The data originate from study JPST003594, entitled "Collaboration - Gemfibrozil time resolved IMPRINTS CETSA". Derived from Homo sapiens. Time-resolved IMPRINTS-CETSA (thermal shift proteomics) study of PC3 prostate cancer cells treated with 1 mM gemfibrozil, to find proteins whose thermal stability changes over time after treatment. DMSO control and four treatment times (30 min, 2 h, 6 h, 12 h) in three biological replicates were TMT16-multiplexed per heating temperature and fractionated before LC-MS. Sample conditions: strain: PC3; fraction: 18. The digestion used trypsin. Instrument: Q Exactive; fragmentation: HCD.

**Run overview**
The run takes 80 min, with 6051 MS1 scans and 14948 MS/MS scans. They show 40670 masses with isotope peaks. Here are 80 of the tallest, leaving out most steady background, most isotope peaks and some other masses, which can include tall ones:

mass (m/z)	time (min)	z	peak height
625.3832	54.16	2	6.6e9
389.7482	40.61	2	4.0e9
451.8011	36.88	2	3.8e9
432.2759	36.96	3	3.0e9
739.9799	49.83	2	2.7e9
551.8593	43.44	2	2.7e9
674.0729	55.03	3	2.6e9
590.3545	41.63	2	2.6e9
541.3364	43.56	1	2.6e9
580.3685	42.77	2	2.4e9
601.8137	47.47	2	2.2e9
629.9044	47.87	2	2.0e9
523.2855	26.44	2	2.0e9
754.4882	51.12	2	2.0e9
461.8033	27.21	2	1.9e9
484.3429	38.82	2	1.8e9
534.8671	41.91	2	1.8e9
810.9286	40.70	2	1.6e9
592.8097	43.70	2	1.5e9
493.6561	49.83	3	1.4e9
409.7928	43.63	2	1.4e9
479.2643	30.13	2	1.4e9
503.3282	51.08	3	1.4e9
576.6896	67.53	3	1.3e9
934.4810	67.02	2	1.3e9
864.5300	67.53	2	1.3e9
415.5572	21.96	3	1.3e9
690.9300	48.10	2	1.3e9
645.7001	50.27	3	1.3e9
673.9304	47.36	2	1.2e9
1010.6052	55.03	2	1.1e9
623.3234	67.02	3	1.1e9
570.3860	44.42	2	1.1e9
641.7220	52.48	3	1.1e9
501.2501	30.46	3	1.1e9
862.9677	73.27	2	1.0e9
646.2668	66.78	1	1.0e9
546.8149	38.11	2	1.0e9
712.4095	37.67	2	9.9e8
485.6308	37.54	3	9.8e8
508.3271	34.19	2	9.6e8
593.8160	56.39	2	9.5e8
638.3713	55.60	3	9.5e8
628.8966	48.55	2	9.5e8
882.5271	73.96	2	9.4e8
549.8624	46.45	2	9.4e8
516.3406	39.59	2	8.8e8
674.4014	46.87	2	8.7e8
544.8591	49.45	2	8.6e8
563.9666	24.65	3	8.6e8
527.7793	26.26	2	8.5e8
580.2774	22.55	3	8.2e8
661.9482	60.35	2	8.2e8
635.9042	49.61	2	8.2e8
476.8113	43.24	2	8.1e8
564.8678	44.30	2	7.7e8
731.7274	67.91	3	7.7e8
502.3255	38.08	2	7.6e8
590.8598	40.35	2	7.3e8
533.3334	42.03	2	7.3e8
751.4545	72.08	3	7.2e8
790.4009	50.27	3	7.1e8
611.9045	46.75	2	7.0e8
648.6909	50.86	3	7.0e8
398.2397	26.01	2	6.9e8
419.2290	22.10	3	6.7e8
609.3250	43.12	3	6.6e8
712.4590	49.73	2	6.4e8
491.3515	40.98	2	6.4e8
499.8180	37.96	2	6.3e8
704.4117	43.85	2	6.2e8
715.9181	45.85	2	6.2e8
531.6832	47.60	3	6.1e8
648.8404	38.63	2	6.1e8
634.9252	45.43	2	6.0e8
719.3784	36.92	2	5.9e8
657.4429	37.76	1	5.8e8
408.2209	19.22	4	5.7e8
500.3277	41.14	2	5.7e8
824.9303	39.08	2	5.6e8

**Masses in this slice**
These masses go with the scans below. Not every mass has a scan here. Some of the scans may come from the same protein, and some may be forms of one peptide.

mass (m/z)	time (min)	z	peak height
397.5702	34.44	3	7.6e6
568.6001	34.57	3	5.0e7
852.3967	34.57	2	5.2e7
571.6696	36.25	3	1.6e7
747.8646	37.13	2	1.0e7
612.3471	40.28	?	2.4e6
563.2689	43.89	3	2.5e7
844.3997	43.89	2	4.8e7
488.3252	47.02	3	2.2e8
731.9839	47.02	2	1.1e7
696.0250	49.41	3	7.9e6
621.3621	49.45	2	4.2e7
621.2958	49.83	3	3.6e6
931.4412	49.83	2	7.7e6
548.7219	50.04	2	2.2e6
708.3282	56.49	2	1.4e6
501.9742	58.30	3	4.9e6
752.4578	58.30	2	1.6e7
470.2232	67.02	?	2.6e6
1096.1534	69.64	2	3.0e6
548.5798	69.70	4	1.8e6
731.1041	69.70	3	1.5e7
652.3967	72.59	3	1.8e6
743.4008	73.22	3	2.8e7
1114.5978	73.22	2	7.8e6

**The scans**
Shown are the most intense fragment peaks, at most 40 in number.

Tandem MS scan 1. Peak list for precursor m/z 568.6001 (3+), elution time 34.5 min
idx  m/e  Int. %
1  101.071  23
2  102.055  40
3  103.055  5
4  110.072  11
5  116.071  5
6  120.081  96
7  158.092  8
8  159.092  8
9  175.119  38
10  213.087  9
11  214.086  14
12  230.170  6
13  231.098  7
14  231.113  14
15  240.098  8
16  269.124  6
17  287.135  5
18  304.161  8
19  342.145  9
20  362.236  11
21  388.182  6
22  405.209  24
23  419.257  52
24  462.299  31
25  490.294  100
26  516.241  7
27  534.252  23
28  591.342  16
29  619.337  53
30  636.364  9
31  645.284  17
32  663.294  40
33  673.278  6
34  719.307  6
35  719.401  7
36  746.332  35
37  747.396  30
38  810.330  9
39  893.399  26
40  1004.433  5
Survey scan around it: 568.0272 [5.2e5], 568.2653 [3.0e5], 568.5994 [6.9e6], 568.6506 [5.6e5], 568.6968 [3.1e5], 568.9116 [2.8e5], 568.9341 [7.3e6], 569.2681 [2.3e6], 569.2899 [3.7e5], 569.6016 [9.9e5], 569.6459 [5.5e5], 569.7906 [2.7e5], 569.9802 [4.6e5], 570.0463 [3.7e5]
Assignment: (tmtpro)-GGAEQFM(ox)EETER
How sure: 99%
Source protein: T-complex protein 1 subunit eta (CCT7, Q99832)
Ions assigned: {"101.071": "immonium Q", "102.055": "immonium E", "120.081": "immonium F", "158.092": "y(1)-NH3", "175.119": "y(1)", "213.087": "internal ET-H2O", "231.098": "internal ET", "287.135": "y(2)-NH3", "304.161": "y(2)", "362.236": "b(1)", "388.182": "y(3)-NH3", "405.209": "y(3)", "419.257": "b(2)", "462.299": "a(3)", "490.294": "b(3)", "516.241": "y(4)-H2O", "534.252": "y(4)", "591.342": "a(4)", "619.337": "b(4)", "645.284": "y(5)-H2O", "663.294": "y(5)", "719.401": "a(5)", "746.332": "y(6)-CH4SO", "747.396": "b(5)", "810.330": "y(6)", "893.399": "y(7)-CH4SO"}

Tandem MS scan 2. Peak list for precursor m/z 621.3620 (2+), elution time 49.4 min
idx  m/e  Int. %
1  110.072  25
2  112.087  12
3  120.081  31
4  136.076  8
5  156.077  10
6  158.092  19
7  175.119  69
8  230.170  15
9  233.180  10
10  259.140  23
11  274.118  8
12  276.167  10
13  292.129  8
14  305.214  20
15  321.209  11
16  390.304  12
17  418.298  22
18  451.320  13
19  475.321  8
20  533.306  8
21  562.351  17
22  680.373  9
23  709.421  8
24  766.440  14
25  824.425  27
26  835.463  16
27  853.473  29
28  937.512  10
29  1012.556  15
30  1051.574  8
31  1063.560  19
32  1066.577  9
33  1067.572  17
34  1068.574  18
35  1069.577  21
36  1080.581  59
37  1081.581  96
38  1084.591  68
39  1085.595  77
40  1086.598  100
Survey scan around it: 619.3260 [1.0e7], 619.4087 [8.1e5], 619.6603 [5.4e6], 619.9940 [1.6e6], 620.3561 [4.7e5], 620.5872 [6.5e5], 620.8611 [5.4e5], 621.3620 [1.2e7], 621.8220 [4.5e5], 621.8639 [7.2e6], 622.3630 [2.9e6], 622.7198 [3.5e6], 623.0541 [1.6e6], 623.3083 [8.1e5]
Assignment: (tmtpro)-LGSFGSITR
How sure: 99%
Source protein: Filamin-C (FLNC, Q14315)
Ions assigned: {"112.087": "immonium R-NH3", "120.081": "immonium F", "158.092": "y(1)-NH3", "175.119": "y(1)", "259.140": "y(2)-NH3", "274.118": "internal GSF-H2O", "276.167": "y(2)", "292.129": "internal GSF", "305.214": "cleaved tag", "390.304": "a(1)", "418.298": "b(1)", "475.321": "b(2)", "533.306": "y(5)", "562.351": "b(3)", "680.373": "y(6)", "709.421": "b(4)", "766.440": "b(5)", "824.425": "y(8)", "835.463": "b(6)-H2O", "853.473": "b(6)"}

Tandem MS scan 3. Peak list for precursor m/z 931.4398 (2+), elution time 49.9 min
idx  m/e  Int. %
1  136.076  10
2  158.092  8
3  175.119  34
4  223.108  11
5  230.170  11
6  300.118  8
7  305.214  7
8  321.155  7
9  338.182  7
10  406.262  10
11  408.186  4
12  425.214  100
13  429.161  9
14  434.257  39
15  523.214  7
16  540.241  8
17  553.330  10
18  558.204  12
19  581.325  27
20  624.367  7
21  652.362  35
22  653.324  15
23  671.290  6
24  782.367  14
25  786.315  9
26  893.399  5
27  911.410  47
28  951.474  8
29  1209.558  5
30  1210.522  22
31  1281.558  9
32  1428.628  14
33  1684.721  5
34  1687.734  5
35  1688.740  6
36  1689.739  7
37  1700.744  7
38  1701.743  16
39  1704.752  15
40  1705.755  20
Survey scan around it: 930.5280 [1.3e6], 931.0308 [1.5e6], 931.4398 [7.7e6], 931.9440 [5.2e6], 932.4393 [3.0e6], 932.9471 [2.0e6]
Assignment: (tmtpro)-EFAPSDEELDSYR
How sure: 99%
Source protein: Sperm-associated antigen 7 (SPAG7, O75391)
Ions assigned: {"136.076": "immonium Y", "158.092": "y(1)-NH3", "175.119": "y(1)", "300.118": "internal PSD", "305.214": "cleaved tag", "321.155": "y(2)-NH3", "338.182": "y(2)", "406.262": "a(1)", "408.186": "y(3)-NH3", "425.214": "y(3)", "429.161": "internal PSDE", "434.257": "b(1)", "523.214": "y(4)-NH3", "540.241": "y(4)", "553.330": "a(2)", "558.204": "internal PSDEE", "581.325": "b(2)", "624.367": "a(3)", "652.362": "b(3)", "653.324": "y(5)", "671.290": "internal PSDEEL", "782.367": "y(6)", "893.399": "y(7)-H2O", "911.410": "y(7)", "951.474": "b(6)", "1209.558": "b(8)", "1210.522": "y(10)", "1281.558": "y(11)", "1428.628": "y(12)"}

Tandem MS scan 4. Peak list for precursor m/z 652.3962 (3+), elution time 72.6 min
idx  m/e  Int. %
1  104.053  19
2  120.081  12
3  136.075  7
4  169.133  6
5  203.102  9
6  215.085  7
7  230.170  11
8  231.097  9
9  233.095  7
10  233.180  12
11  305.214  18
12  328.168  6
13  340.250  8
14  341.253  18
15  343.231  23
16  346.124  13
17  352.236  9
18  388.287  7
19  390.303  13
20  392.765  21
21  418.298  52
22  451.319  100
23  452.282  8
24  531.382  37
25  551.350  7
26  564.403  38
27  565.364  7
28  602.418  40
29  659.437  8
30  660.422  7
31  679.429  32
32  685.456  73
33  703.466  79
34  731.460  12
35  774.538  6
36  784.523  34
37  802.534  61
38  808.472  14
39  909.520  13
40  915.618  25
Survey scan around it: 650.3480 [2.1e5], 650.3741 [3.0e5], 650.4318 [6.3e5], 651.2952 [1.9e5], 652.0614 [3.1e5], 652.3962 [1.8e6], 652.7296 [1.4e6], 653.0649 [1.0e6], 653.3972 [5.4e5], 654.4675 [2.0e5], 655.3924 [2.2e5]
Assignment: (tmtpro)-IIATVLMTEDIK(tmtpro)
How sure: 99%
Source protein: Eukaryotic translation initiation factor 4 gamma 1 (EIF4G1, Q04637)
Ions assigned: {"104.053": "immonium M", "203.102": "internal TE-CO", "215.085": "internal MT-H2O", "231.097": "internal TE", "233.095": "internal MT", "305.214": "cleaved tag", "346.124": "internal TED", "390.303": "a(1)", "418.298": "b(1)", "451.319": "y(1)", "531.382": "b(2)", "564.403": "y(2)", "602.418": "b(3)", "679.429": "y(3)", "685.456": "b(4)-H2O", "703.466": "b(4)", "774.538": "a(5)", "784.523": "b(5)-H2O", "802.534": "b(5)", "808.472": "y(4)", "909.520": "y(5)", "915.618": "b(6)"}

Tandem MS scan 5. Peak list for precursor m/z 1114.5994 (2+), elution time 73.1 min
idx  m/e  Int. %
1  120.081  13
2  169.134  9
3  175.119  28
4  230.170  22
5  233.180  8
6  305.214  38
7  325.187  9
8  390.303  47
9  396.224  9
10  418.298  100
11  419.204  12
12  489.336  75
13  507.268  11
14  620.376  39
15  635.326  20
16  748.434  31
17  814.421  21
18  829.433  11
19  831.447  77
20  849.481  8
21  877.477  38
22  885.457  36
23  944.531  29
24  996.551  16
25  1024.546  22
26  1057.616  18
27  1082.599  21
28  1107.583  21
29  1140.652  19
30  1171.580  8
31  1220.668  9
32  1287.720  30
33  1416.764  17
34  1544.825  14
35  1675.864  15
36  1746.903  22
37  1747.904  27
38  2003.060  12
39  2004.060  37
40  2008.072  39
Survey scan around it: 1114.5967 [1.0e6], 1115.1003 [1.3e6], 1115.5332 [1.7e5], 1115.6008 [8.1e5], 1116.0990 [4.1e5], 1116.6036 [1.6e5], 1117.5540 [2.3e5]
Assignment: (tmtpro)-LAMQEFM(ox)ILPVGAANFR
How sure: 99%
Source protein: Alpha-enolase (ENO1, P06733)
Ions assigned: {"120.081": "immonium F", "175.119": "y(1)", "305.214": "cleaved tag", "325.187": "internal PVGA", "390.303": "a(1)", "396.224": "internal PVGAA", "418.298": "b(1)", "419.204": "y(3)-NH3", "489.336": "b(2)", "507.268": "y(4)", "620.376": "b(3)", "635.326": "y(6)", "748.434": "b(4)", "814.421": "y(8)-NH3", "831.447": "y(8)", "849.481": "a(5)", "877.477": "b(5)", "944.531": "y(9)", "996.551": "a(6)", "1024.546": "b(6)", "1057.616": "y(10)", "1082.599": "p-CH4SO^2", "1107.583": "b(7)-CH4SO", "1140.652": "y(11)-CH4SO", "1171.580": "b(7)", "1220.668": "b(8)-CH4SO", "1287.720": "y(12)-CH4SO", "1416.764": "y(13)-CH4SO", "1544.825": "y(14)-CH4SO", "1675.864": "y(15)-CH4SO", "1746.903": "y(16)-CH4SO", "1747.904": "y(16)-CH4SO M+1"}

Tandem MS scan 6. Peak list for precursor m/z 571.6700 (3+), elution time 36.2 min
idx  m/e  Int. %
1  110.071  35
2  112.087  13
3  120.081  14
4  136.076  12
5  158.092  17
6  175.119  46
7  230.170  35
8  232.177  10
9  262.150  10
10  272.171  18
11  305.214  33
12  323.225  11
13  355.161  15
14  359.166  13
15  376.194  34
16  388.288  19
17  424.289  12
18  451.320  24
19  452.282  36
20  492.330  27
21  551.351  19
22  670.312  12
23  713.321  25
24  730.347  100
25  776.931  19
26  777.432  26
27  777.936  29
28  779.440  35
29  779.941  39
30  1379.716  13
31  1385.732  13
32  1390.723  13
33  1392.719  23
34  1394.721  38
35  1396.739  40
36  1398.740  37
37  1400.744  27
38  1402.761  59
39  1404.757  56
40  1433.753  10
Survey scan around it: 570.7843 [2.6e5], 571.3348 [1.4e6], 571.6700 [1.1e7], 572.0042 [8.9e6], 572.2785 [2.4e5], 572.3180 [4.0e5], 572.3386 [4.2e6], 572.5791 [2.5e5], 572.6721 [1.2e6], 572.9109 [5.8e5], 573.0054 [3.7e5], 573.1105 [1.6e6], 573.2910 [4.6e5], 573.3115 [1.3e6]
Assignment: (tmtpro)-FVK(tmtpro)PGAENSR
How sure: 99%
Source protein: Sterol carrier protein 2 (SCP2, P22307)
Ions assigned: {"112.087": "immonium R-NH3", "120.081": "immonium F", "158.092": "y(1)-NH3", "175.119": "y(1)", "262.150": "y(2)", "305.214": "cleaved tag", "355.161": "internal PGAE", "359.166": "y(3)-NH3", "376.194": "y(3)", "424.289": "a(1)", "452.282": "b(1)", "492.330": "b(3)^2", "551.351": "b(2)", "713.321": "y(7)-NH3", "730.347": "y(7)"}

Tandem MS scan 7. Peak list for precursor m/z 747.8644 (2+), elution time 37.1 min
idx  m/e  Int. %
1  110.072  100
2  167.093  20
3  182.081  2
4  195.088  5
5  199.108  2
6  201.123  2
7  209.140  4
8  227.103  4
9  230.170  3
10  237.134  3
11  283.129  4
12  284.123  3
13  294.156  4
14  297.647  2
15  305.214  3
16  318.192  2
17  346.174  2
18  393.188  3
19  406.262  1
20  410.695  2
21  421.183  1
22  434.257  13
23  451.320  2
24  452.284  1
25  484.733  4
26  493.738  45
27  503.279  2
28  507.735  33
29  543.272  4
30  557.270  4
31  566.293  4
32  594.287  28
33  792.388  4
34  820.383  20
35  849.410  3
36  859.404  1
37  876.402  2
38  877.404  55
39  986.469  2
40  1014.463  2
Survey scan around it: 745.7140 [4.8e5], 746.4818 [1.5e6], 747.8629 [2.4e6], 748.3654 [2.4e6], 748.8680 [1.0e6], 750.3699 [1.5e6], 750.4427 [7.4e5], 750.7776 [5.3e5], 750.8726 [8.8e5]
Assignment: (tmtpro)-EC(cam)PEGHVVTY
How sure: 99%
Source protein: Filamin-C (FLNC, Q14315)
Ions assigned: {"110.072": "immonium H", "167.093": "internal GH-CO", "182.081": "y(1)", "195.088": "internal GH", "199.108": "internal PE-CO", "201.123": "internal VT", "209.140": "internal HV-CO", "227.103": "internal PE", "237.134": "internal HV", "283.129": "y(2)", "284.123": "internal PEG", "294.156": "internal GHV", "305.214": "cleaved tag", "406.262": "a(1)", "421.183": "internal PEGH", "434.257": "b(1)", "507.735": "b(6)^2", "557.270": "b(7)^2", "566.293": "a(2)", "594.287": "b(2)", "792.388": "a(4)", "820.383": "b(4)", "849.410": "a(5)", "877.404": "b(5)", "986.469": "a(6)", "1014.463": "b(6)"}

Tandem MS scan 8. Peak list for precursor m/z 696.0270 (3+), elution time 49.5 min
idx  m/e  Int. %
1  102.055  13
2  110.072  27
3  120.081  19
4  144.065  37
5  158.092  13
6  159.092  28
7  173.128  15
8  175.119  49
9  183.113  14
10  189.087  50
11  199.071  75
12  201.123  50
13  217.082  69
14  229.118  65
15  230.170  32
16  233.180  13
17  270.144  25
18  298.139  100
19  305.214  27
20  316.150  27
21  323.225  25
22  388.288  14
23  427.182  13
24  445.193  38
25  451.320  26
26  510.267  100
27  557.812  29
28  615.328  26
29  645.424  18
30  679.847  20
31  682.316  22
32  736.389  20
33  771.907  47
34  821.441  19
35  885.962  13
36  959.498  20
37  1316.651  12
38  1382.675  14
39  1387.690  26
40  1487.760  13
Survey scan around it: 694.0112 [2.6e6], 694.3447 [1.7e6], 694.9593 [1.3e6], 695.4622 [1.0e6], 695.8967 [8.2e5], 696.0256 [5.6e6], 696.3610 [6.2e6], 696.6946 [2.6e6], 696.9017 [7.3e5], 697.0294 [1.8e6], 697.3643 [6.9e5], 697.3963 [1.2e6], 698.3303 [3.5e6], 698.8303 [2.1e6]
Assignment: DTVEVALEDK(tmtpro)GDSTFR
How sure: 99%
Source protein: Filamin-C (FLNC, Q14315)
Ions assigned: {"102.055": "immonium E", "120.081": "immonium F", "158.092": "y(1)-NH3", "173.128": "internal TV-CO", "175.119": "y(1)", "183.113": "internal TV-H2O", "189.087": "a(2)", "199.071": "b(2)-H2O", "201.123": "internal TV", "217.082": "b(2)", "229.118": "internal VE", "298.139": "b(3)-H2O", "305.214": "cleaved tag", "316.150": "b(3)", "427.182": "b(4)-H2O", "445.193": "b(4)", "510.267": "y(4)", "557.812": "y(7)^2", "615.328": "y(8)^2", "679.847": "y(9)^2", "682.316": "y(6)", "736.389": "y(10)^2", "771.907": "y(11)^2", "821.441": "y(12)^2", "885.962": "y(13)^2"}

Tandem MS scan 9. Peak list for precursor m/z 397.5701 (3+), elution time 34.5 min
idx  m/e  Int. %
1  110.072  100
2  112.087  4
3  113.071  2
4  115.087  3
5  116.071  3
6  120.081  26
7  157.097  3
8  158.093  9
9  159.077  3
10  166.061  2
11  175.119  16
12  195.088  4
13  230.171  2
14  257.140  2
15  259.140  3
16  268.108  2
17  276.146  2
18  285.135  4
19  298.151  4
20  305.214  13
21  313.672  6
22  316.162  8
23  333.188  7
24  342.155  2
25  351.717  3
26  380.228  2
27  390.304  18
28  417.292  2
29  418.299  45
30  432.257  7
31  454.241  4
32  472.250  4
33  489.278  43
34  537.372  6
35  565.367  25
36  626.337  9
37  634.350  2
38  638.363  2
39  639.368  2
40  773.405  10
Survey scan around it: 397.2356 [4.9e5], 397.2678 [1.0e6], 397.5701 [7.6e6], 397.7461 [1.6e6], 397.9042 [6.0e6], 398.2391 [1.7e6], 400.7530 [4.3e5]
Assignment: (tmtpro)-IFHGVGTR
How sure: 99%
Source protein: Mediator of DNA damage checkpoint protein 1 (MDC1, Q14676)
Ions assigned: {"110.072": "immonium H", "112.087": "immonium R-NH3", "120.081": "immonium F", "157.097": "internal GV", "158.093": "y(1)-NH3", "159.077": "internal GT", "175.119": "y(1)", "195.088": "internal HG", "257.140": "internal FH-CO", "259.140": "y(2)-NH3", "285.135": "internal FH", "305.214": "cleaved tag", "313.672": "y(6)^2", "316.162": "y(3)-NH3", "333.188": "y(3)", "342.155": "internal FHG", "351.717": "b(3)^2", "380.228": "b(4)^2", "390.304": "a(1)", "418.299": "b(1)", "432.257": "y(4)", "472.250": "y(5)-NH3", "489.278": "y(5)", "537.372": "a(2)", "565.367": "b(2)", "626.337": "y(6)", "773.405": "y(7)"}

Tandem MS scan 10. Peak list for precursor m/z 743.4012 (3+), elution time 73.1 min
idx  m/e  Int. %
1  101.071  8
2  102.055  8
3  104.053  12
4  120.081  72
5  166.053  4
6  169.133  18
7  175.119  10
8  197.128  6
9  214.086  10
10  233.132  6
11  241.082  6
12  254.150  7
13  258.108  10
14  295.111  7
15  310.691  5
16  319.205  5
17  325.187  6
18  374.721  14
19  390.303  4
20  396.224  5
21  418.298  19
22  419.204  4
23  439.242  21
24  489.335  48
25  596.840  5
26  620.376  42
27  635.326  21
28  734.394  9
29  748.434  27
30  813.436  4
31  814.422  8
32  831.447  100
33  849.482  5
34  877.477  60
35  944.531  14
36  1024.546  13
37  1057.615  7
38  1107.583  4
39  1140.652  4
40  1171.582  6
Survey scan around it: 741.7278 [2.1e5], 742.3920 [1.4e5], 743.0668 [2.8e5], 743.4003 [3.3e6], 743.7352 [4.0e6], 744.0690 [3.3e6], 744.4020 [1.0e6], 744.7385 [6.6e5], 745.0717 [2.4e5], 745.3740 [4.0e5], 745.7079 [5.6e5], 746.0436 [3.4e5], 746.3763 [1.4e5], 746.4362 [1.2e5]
Same neutral mass as scan 5, at another charge and at about the same time. Recurring here: that scan's b(5), b(6), b(7), y(1), y(6), y(8), y(9) and y(10).
Assignment: (tmtpro)-LAMQEFM(ox)ILPVGAANFR
How sure: 99%
Source protein: Alpha-enolase (ENO1, P06733)
Ions assigned: {"101.071": "immonium Q", "102.055": "immonium E", "104.053": "immonium M", "120.081": "immonium F", "169.133": "internal PV-CO", "175.119": "y(1)", "197.128": "internal PV", "254.150": "internal PVG", "258.108": "internal QE", "295.111": "internal FM(ox)", "325.187": "internal PVGA", "390.303": "a(1)", "396.224": "internal PVGAA", "418.298": "b(1)", "419.204": "y(3)-NH3", "489.335": "b(2)", "620.376": "b(3)", "635.326": "y(6)", "734.394": "y(7)", "748.434": "b(4)", "814.422": "y(8)-NH3", "831.447": "y(8)", "849.482": "a(5)", "877.477": "b(5)", "944.531": "y(9)", "1024.546": "b(6)", "1057.615": "y(10)", "1107.583": "b(7)-CH4SO", "1140.652": "y(11)-CH4SO", "1171.582": "b(7)"}

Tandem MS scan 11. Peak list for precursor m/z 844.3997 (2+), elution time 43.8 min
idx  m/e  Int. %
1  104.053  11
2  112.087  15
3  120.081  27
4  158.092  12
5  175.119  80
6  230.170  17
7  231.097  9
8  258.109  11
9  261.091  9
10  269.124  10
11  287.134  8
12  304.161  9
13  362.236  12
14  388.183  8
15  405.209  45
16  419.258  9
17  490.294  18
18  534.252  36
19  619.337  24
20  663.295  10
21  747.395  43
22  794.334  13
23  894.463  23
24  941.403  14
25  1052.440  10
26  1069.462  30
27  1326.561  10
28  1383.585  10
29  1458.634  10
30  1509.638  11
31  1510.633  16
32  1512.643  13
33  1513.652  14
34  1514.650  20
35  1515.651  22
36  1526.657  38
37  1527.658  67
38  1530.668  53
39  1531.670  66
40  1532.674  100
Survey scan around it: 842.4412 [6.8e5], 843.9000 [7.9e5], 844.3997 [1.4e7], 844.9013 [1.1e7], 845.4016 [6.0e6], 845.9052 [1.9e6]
Compared with scan 1, this peptide measures about 15.99 Da lighter. The peaks in common include scan 1's b(3), b(4), b(5), y(1), y(2), y(3), y(4) and y(5). Shifted by that mass: that scan's y(6) to 794.334.
Assignment: (tmtpro)-GGAEQFMEETER
How sure: 99%
Source protein: T-complex protein 1 subunit eta (CCT7, Q99832)
Ions assigned: {"104.053": "immonium M", "112.087": "immonium R-NH3", "120.081": "immonium F", "158.092": "y(1)-NH3", "175.119": "y(1)", "231.097": "internal ET", "258.109": "internal EQ", "261.091": "internal ME", "287.134": "y(2)-NH3", "304.161": "y(2)", "362.236": "b(1)", "388.183": "y(3)-NH3", "405.209": "y(3)", "419.258": "b(2)", "490.294": "b(3)", "534.252": "y(4)", "619.337": "b(4)", "663.295": "y(5)", "747.395": "b(5)", "794.334": "y(6)", "894.463": "b(6)", "941.403": "y(7)", "1052.440": "y(8)-NH3", "1069.462": "y(8)", "1326.561": "y(11)"}

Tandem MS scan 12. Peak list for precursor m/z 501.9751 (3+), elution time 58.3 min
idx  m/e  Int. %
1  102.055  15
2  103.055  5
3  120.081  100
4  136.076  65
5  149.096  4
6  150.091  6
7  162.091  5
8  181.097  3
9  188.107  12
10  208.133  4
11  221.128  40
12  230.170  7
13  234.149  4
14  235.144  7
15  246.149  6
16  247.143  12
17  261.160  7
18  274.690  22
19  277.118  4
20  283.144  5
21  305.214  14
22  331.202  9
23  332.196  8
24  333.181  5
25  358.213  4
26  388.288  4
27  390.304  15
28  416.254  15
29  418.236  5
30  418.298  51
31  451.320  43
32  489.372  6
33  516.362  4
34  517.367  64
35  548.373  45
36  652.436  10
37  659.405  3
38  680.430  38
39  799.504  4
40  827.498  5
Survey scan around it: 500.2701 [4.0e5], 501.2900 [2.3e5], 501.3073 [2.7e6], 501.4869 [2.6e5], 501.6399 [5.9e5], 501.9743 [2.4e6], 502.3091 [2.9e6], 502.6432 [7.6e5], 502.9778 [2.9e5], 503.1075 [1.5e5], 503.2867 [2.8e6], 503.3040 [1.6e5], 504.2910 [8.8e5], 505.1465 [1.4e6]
Assignment: (tmtpro)-LVYFEPK(tmtpro)
How sure: 99%
Source protein: Pantothenate kinase 2, mitochondrial (PANK2, Q9BZ23) (or a close relative)
Ions assigned: {"102.055": "immonium E", "120.081": "immonium F", "136.076": "immonium Y", "274.690": "y(2)^2", "277.118": "internal FE", "305.214": "cleaved tag", "390.304": "a(1)", "418.298": "b(1)", "451.320": "y(1)", "489.372": "a(2)", "517.367": "b(2)", "548.373": "y(2)", "652.436": "a(3)", "659.405": "y(3)-H2O", "680.430": "b(3)", "799.504": "a(4)", "827.498": "b(4)"}

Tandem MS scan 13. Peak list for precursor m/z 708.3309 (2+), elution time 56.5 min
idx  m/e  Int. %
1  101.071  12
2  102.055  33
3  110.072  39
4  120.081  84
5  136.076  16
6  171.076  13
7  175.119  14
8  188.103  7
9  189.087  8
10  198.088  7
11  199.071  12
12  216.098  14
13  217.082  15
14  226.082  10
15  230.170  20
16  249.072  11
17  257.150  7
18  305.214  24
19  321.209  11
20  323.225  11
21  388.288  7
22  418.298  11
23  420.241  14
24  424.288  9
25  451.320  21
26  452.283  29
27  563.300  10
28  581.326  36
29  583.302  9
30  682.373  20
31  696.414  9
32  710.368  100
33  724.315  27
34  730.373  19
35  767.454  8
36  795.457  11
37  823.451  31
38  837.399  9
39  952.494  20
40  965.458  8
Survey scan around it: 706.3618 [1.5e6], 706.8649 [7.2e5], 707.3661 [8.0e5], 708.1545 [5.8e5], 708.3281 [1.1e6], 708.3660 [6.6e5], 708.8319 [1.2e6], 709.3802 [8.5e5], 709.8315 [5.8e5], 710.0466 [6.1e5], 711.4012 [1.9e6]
Assignment: (tmtpro)-FEELENTDD
How sure: 95%
Source protein: Mesoderm induction early response protein 1 (MIER1, Q8N108)
Ions assigned: {"102.055": "immonium E", "120.081": "immonium F", "188.103": "internal NT-CO", "189.087": "internal TD-CO", "198.088": "internal NT-H2O", "199.071": "internal TD-H2O", "216.098": "internal NT", "217.082": "internal TD", "249.072": "y(2)", "305.214": "cleaved tag", "424.288": "a(1)", "452.283": "b(1)", "581.326": "b(2)", "682.373": "a(3)", "710.368": "b(3)", "795.457": "a(4)", "823.451": "b(4)", "952.494": "b(5)"}

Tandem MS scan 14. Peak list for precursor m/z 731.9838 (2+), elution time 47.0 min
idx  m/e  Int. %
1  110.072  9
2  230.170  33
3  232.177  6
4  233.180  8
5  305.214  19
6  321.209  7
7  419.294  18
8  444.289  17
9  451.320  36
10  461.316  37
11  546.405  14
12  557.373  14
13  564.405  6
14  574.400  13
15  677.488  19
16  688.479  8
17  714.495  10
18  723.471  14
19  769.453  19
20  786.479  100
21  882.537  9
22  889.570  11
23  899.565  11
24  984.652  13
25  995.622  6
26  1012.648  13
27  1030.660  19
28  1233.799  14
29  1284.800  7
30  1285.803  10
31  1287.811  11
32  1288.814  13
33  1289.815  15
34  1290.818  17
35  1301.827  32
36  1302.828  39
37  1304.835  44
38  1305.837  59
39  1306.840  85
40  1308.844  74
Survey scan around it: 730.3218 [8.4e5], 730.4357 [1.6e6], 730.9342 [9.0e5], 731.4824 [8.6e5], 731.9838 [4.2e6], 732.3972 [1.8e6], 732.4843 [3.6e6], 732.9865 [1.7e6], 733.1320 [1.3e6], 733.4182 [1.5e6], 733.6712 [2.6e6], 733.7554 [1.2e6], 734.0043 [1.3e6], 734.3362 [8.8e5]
Assignment: (tmtpro)-RLPDLIK(tmtpro)
How sure: 99%
Source protein: Glutamine--fructose-6-phosphate aminotransferase [isomerizing] 1 (GFPT1, Q06210)
Ions assigned: {"305.214": "cleaved tag", "451.320": "y(1)", "461.316": "b(1)", "546.405": "a(2)", "557.373": "b(2)-NH3", "564.405": "y(2)", "574.400": "b(2)", "677.488": "y(3)", "723.471": "p-NH3^2", "769.453": "b(4)-NH3", "786.479": "b(4)", "882.537": "b(5)-NH3", "889.570": "y(5)", "899.565": "b(5)", "984.652": "a(6)", "995.622": "b(6)-NH3", "1012.648": "b(6)"}

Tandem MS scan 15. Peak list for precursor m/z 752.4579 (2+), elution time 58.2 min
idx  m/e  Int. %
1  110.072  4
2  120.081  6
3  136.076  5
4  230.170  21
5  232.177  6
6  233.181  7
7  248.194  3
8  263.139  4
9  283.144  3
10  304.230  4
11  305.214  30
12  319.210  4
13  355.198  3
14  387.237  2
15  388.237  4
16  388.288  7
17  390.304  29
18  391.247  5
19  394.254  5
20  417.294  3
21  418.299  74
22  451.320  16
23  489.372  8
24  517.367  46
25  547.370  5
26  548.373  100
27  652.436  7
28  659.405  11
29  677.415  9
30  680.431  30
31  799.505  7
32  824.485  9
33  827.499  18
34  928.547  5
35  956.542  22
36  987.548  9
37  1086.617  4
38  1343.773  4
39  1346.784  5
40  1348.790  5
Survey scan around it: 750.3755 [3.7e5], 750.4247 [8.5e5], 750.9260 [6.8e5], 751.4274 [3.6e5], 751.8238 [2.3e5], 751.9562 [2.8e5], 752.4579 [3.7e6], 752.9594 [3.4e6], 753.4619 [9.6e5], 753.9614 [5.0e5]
The same neutral mass as scan 12, in a different charge state and at about the same time. Shared peaks include that scan's b(1), b(2), b(3), b(4), y(1) and y(2).
Assignment: (tmtpro)-LVYFEPK(tmtpro)
How sure: 99%
Source protein: Pantothenate kinase 2, mitochondrial (PANK2, Q9BZ23) (or a close relative)
Ions assigned: {"120.081": "immonium F", "136.076": "immonium Y", "263.139": "internal VY", "305.214": "cleaved tag", "390.304": "a(1)", "418.299": "b(1)", "451.320": "y(1)", "489.372": "a(2)", "517.367": "b(2)", "548.373": "y(2)", "652.436": "a(3)", "659.405": "y(3)-H2O", "677.415": "y(3)", "680.431": "b(3)", "799.505": "a(4)", "824.485": "y(4)", "827.499": "b(4)", "928.547": "a(5)", "956.542": "b(5)", "987.548": "y(5)", "1086.617": "y(6)"}

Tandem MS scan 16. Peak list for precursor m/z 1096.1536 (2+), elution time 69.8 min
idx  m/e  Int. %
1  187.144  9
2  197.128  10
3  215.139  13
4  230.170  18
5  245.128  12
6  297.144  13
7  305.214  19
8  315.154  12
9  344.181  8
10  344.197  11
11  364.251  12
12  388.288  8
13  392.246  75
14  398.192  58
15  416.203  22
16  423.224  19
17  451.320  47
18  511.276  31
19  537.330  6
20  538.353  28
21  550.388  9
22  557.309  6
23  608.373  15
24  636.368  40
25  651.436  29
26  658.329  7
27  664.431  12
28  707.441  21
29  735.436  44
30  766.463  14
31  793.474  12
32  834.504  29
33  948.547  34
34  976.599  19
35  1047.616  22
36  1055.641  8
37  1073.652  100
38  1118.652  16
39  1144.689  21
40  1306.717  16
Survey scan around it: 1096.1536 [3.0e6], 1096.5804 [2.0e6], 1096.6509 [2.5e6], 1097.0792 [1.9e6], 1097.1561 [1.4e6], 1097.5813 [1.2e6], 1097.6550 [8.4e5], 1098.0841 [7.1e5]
Assignment: (tmtpro)-SPFVVNVAPPLDLSK(tmtpro)
How sure: 99%
Source protein: Filamin-C (FLNC, Q14315)
Ions assigned: {"245.128": "internal PF", "305.214": "cleaved tag", "344.197": "internal PFV", "364.251": "a(1)", "392.246": "b(1)", "423.224": "internal PPLD", "451.320": "y(1)", "537.330": "y(7)^2", "538.353": "y(2)", "557.309": "internal PFVVN", "608.373": "a(3)", "636.368": "b(3)", "651.436": "y(3)", "707.441": "a(4)", "735.436": "b(4)", "766.463": "y(4)", "834.504": "b(5)", "948.547": "b(6)", "976.599": "y(6)", "1047.616": "b(7)", "1055.641": "y(7)-H2O", "1073.652": "y(7)", "1118.652": "b(8)", "1144.689": "y(8)"}

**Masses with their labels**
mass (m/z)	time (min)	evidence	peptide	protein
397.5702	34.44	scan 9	(tmtpro)-IFHGVGTR	MDC1
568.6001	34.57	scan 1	(tmtpro)-GGAEQFM(ox)EETER	CCT7
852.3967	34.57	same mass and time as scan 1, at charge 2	(tmtpro)-GGAEQFM(ox)EETER	CCT7
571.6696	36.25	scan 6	(tmtpro)-FVK(tmtpro)PGAENSR	SCP2
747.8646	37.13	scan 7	(tmtpro)-EC(cam)PEGHVVTY	FLNC
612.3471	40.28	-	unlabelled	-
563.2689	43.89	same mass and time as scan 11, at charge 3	(tmtpro)-GGAEQFMEETER	CCT7
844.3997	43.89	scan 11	(tmtpro)-GGAEQFMEETER	CCT7
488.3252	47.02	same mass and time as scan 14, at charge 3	(tmtpro)-RLPDLIK(tmtpro)	GFPT1
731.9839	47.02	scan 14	(tmtpro)-RLPDLIK(tmtpro)	GFPT1
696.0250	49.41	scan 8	DTVEVALEDK(tmtpro)GDSTFR	FLNC
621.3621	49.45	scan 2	(tmtpro)-LGSFGSITR	FLNC
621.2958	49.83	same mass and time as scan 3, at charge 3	(tmtpro)-EFAPSDEELDSYR	SPAG7
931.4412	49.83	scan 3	(tmtpro)-EFAPSDEELDSYR	SPAG7
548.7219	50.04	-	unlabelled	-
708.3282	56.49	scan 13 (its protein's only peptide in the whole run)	(tmtpro)-FEELENTDD	MIER1 (rests on one peptide)
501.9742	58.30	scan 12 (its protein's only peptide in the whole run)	(tmtpro)-LVYFEPK(tmtpro)	PANK2 (or a close relative) (rests on one peptide)
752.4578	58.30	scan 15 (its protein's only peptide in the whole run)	(tmtpro)-LVYFEPK(tmtpro)	PANK2 (or a close relative) (rests on one peptide)
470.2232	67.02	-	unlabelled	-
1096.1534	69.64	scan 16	(tmtpro)-SPFVVNVAPPLDLSK(tmtpro)	FLNC
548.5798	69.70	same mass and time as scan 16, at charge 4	(tmtpro)-SPFVVNVAPPLDLSK(tmtpro)	FLNC
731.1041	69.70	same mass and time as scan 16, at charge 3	(tmtpro)-SPFVVNVAPPLDLSK(tmtpro)	FLNC
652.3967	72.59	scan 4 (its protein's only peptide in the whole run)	(tmtpro)-IIATVLMTEDIK(tmtpro)	EIF4G1 (rests on one peptide)
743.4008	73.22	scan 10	(tmtpro)-LAMQEFM(ox)ILPVGAANFR	ENO1
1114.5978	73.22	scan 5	(tmtpro)-LAMQEFM(ox)ILPVGAANFR	ENO1

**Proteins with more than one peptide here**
- Scans 2, 7, 8 and 16: 4 peptides of Filamin-C (FLNC, Q14315). These scans cover residues 422-437, 954-968, 2231-2239 and 2554-2563 of its 2725 residues.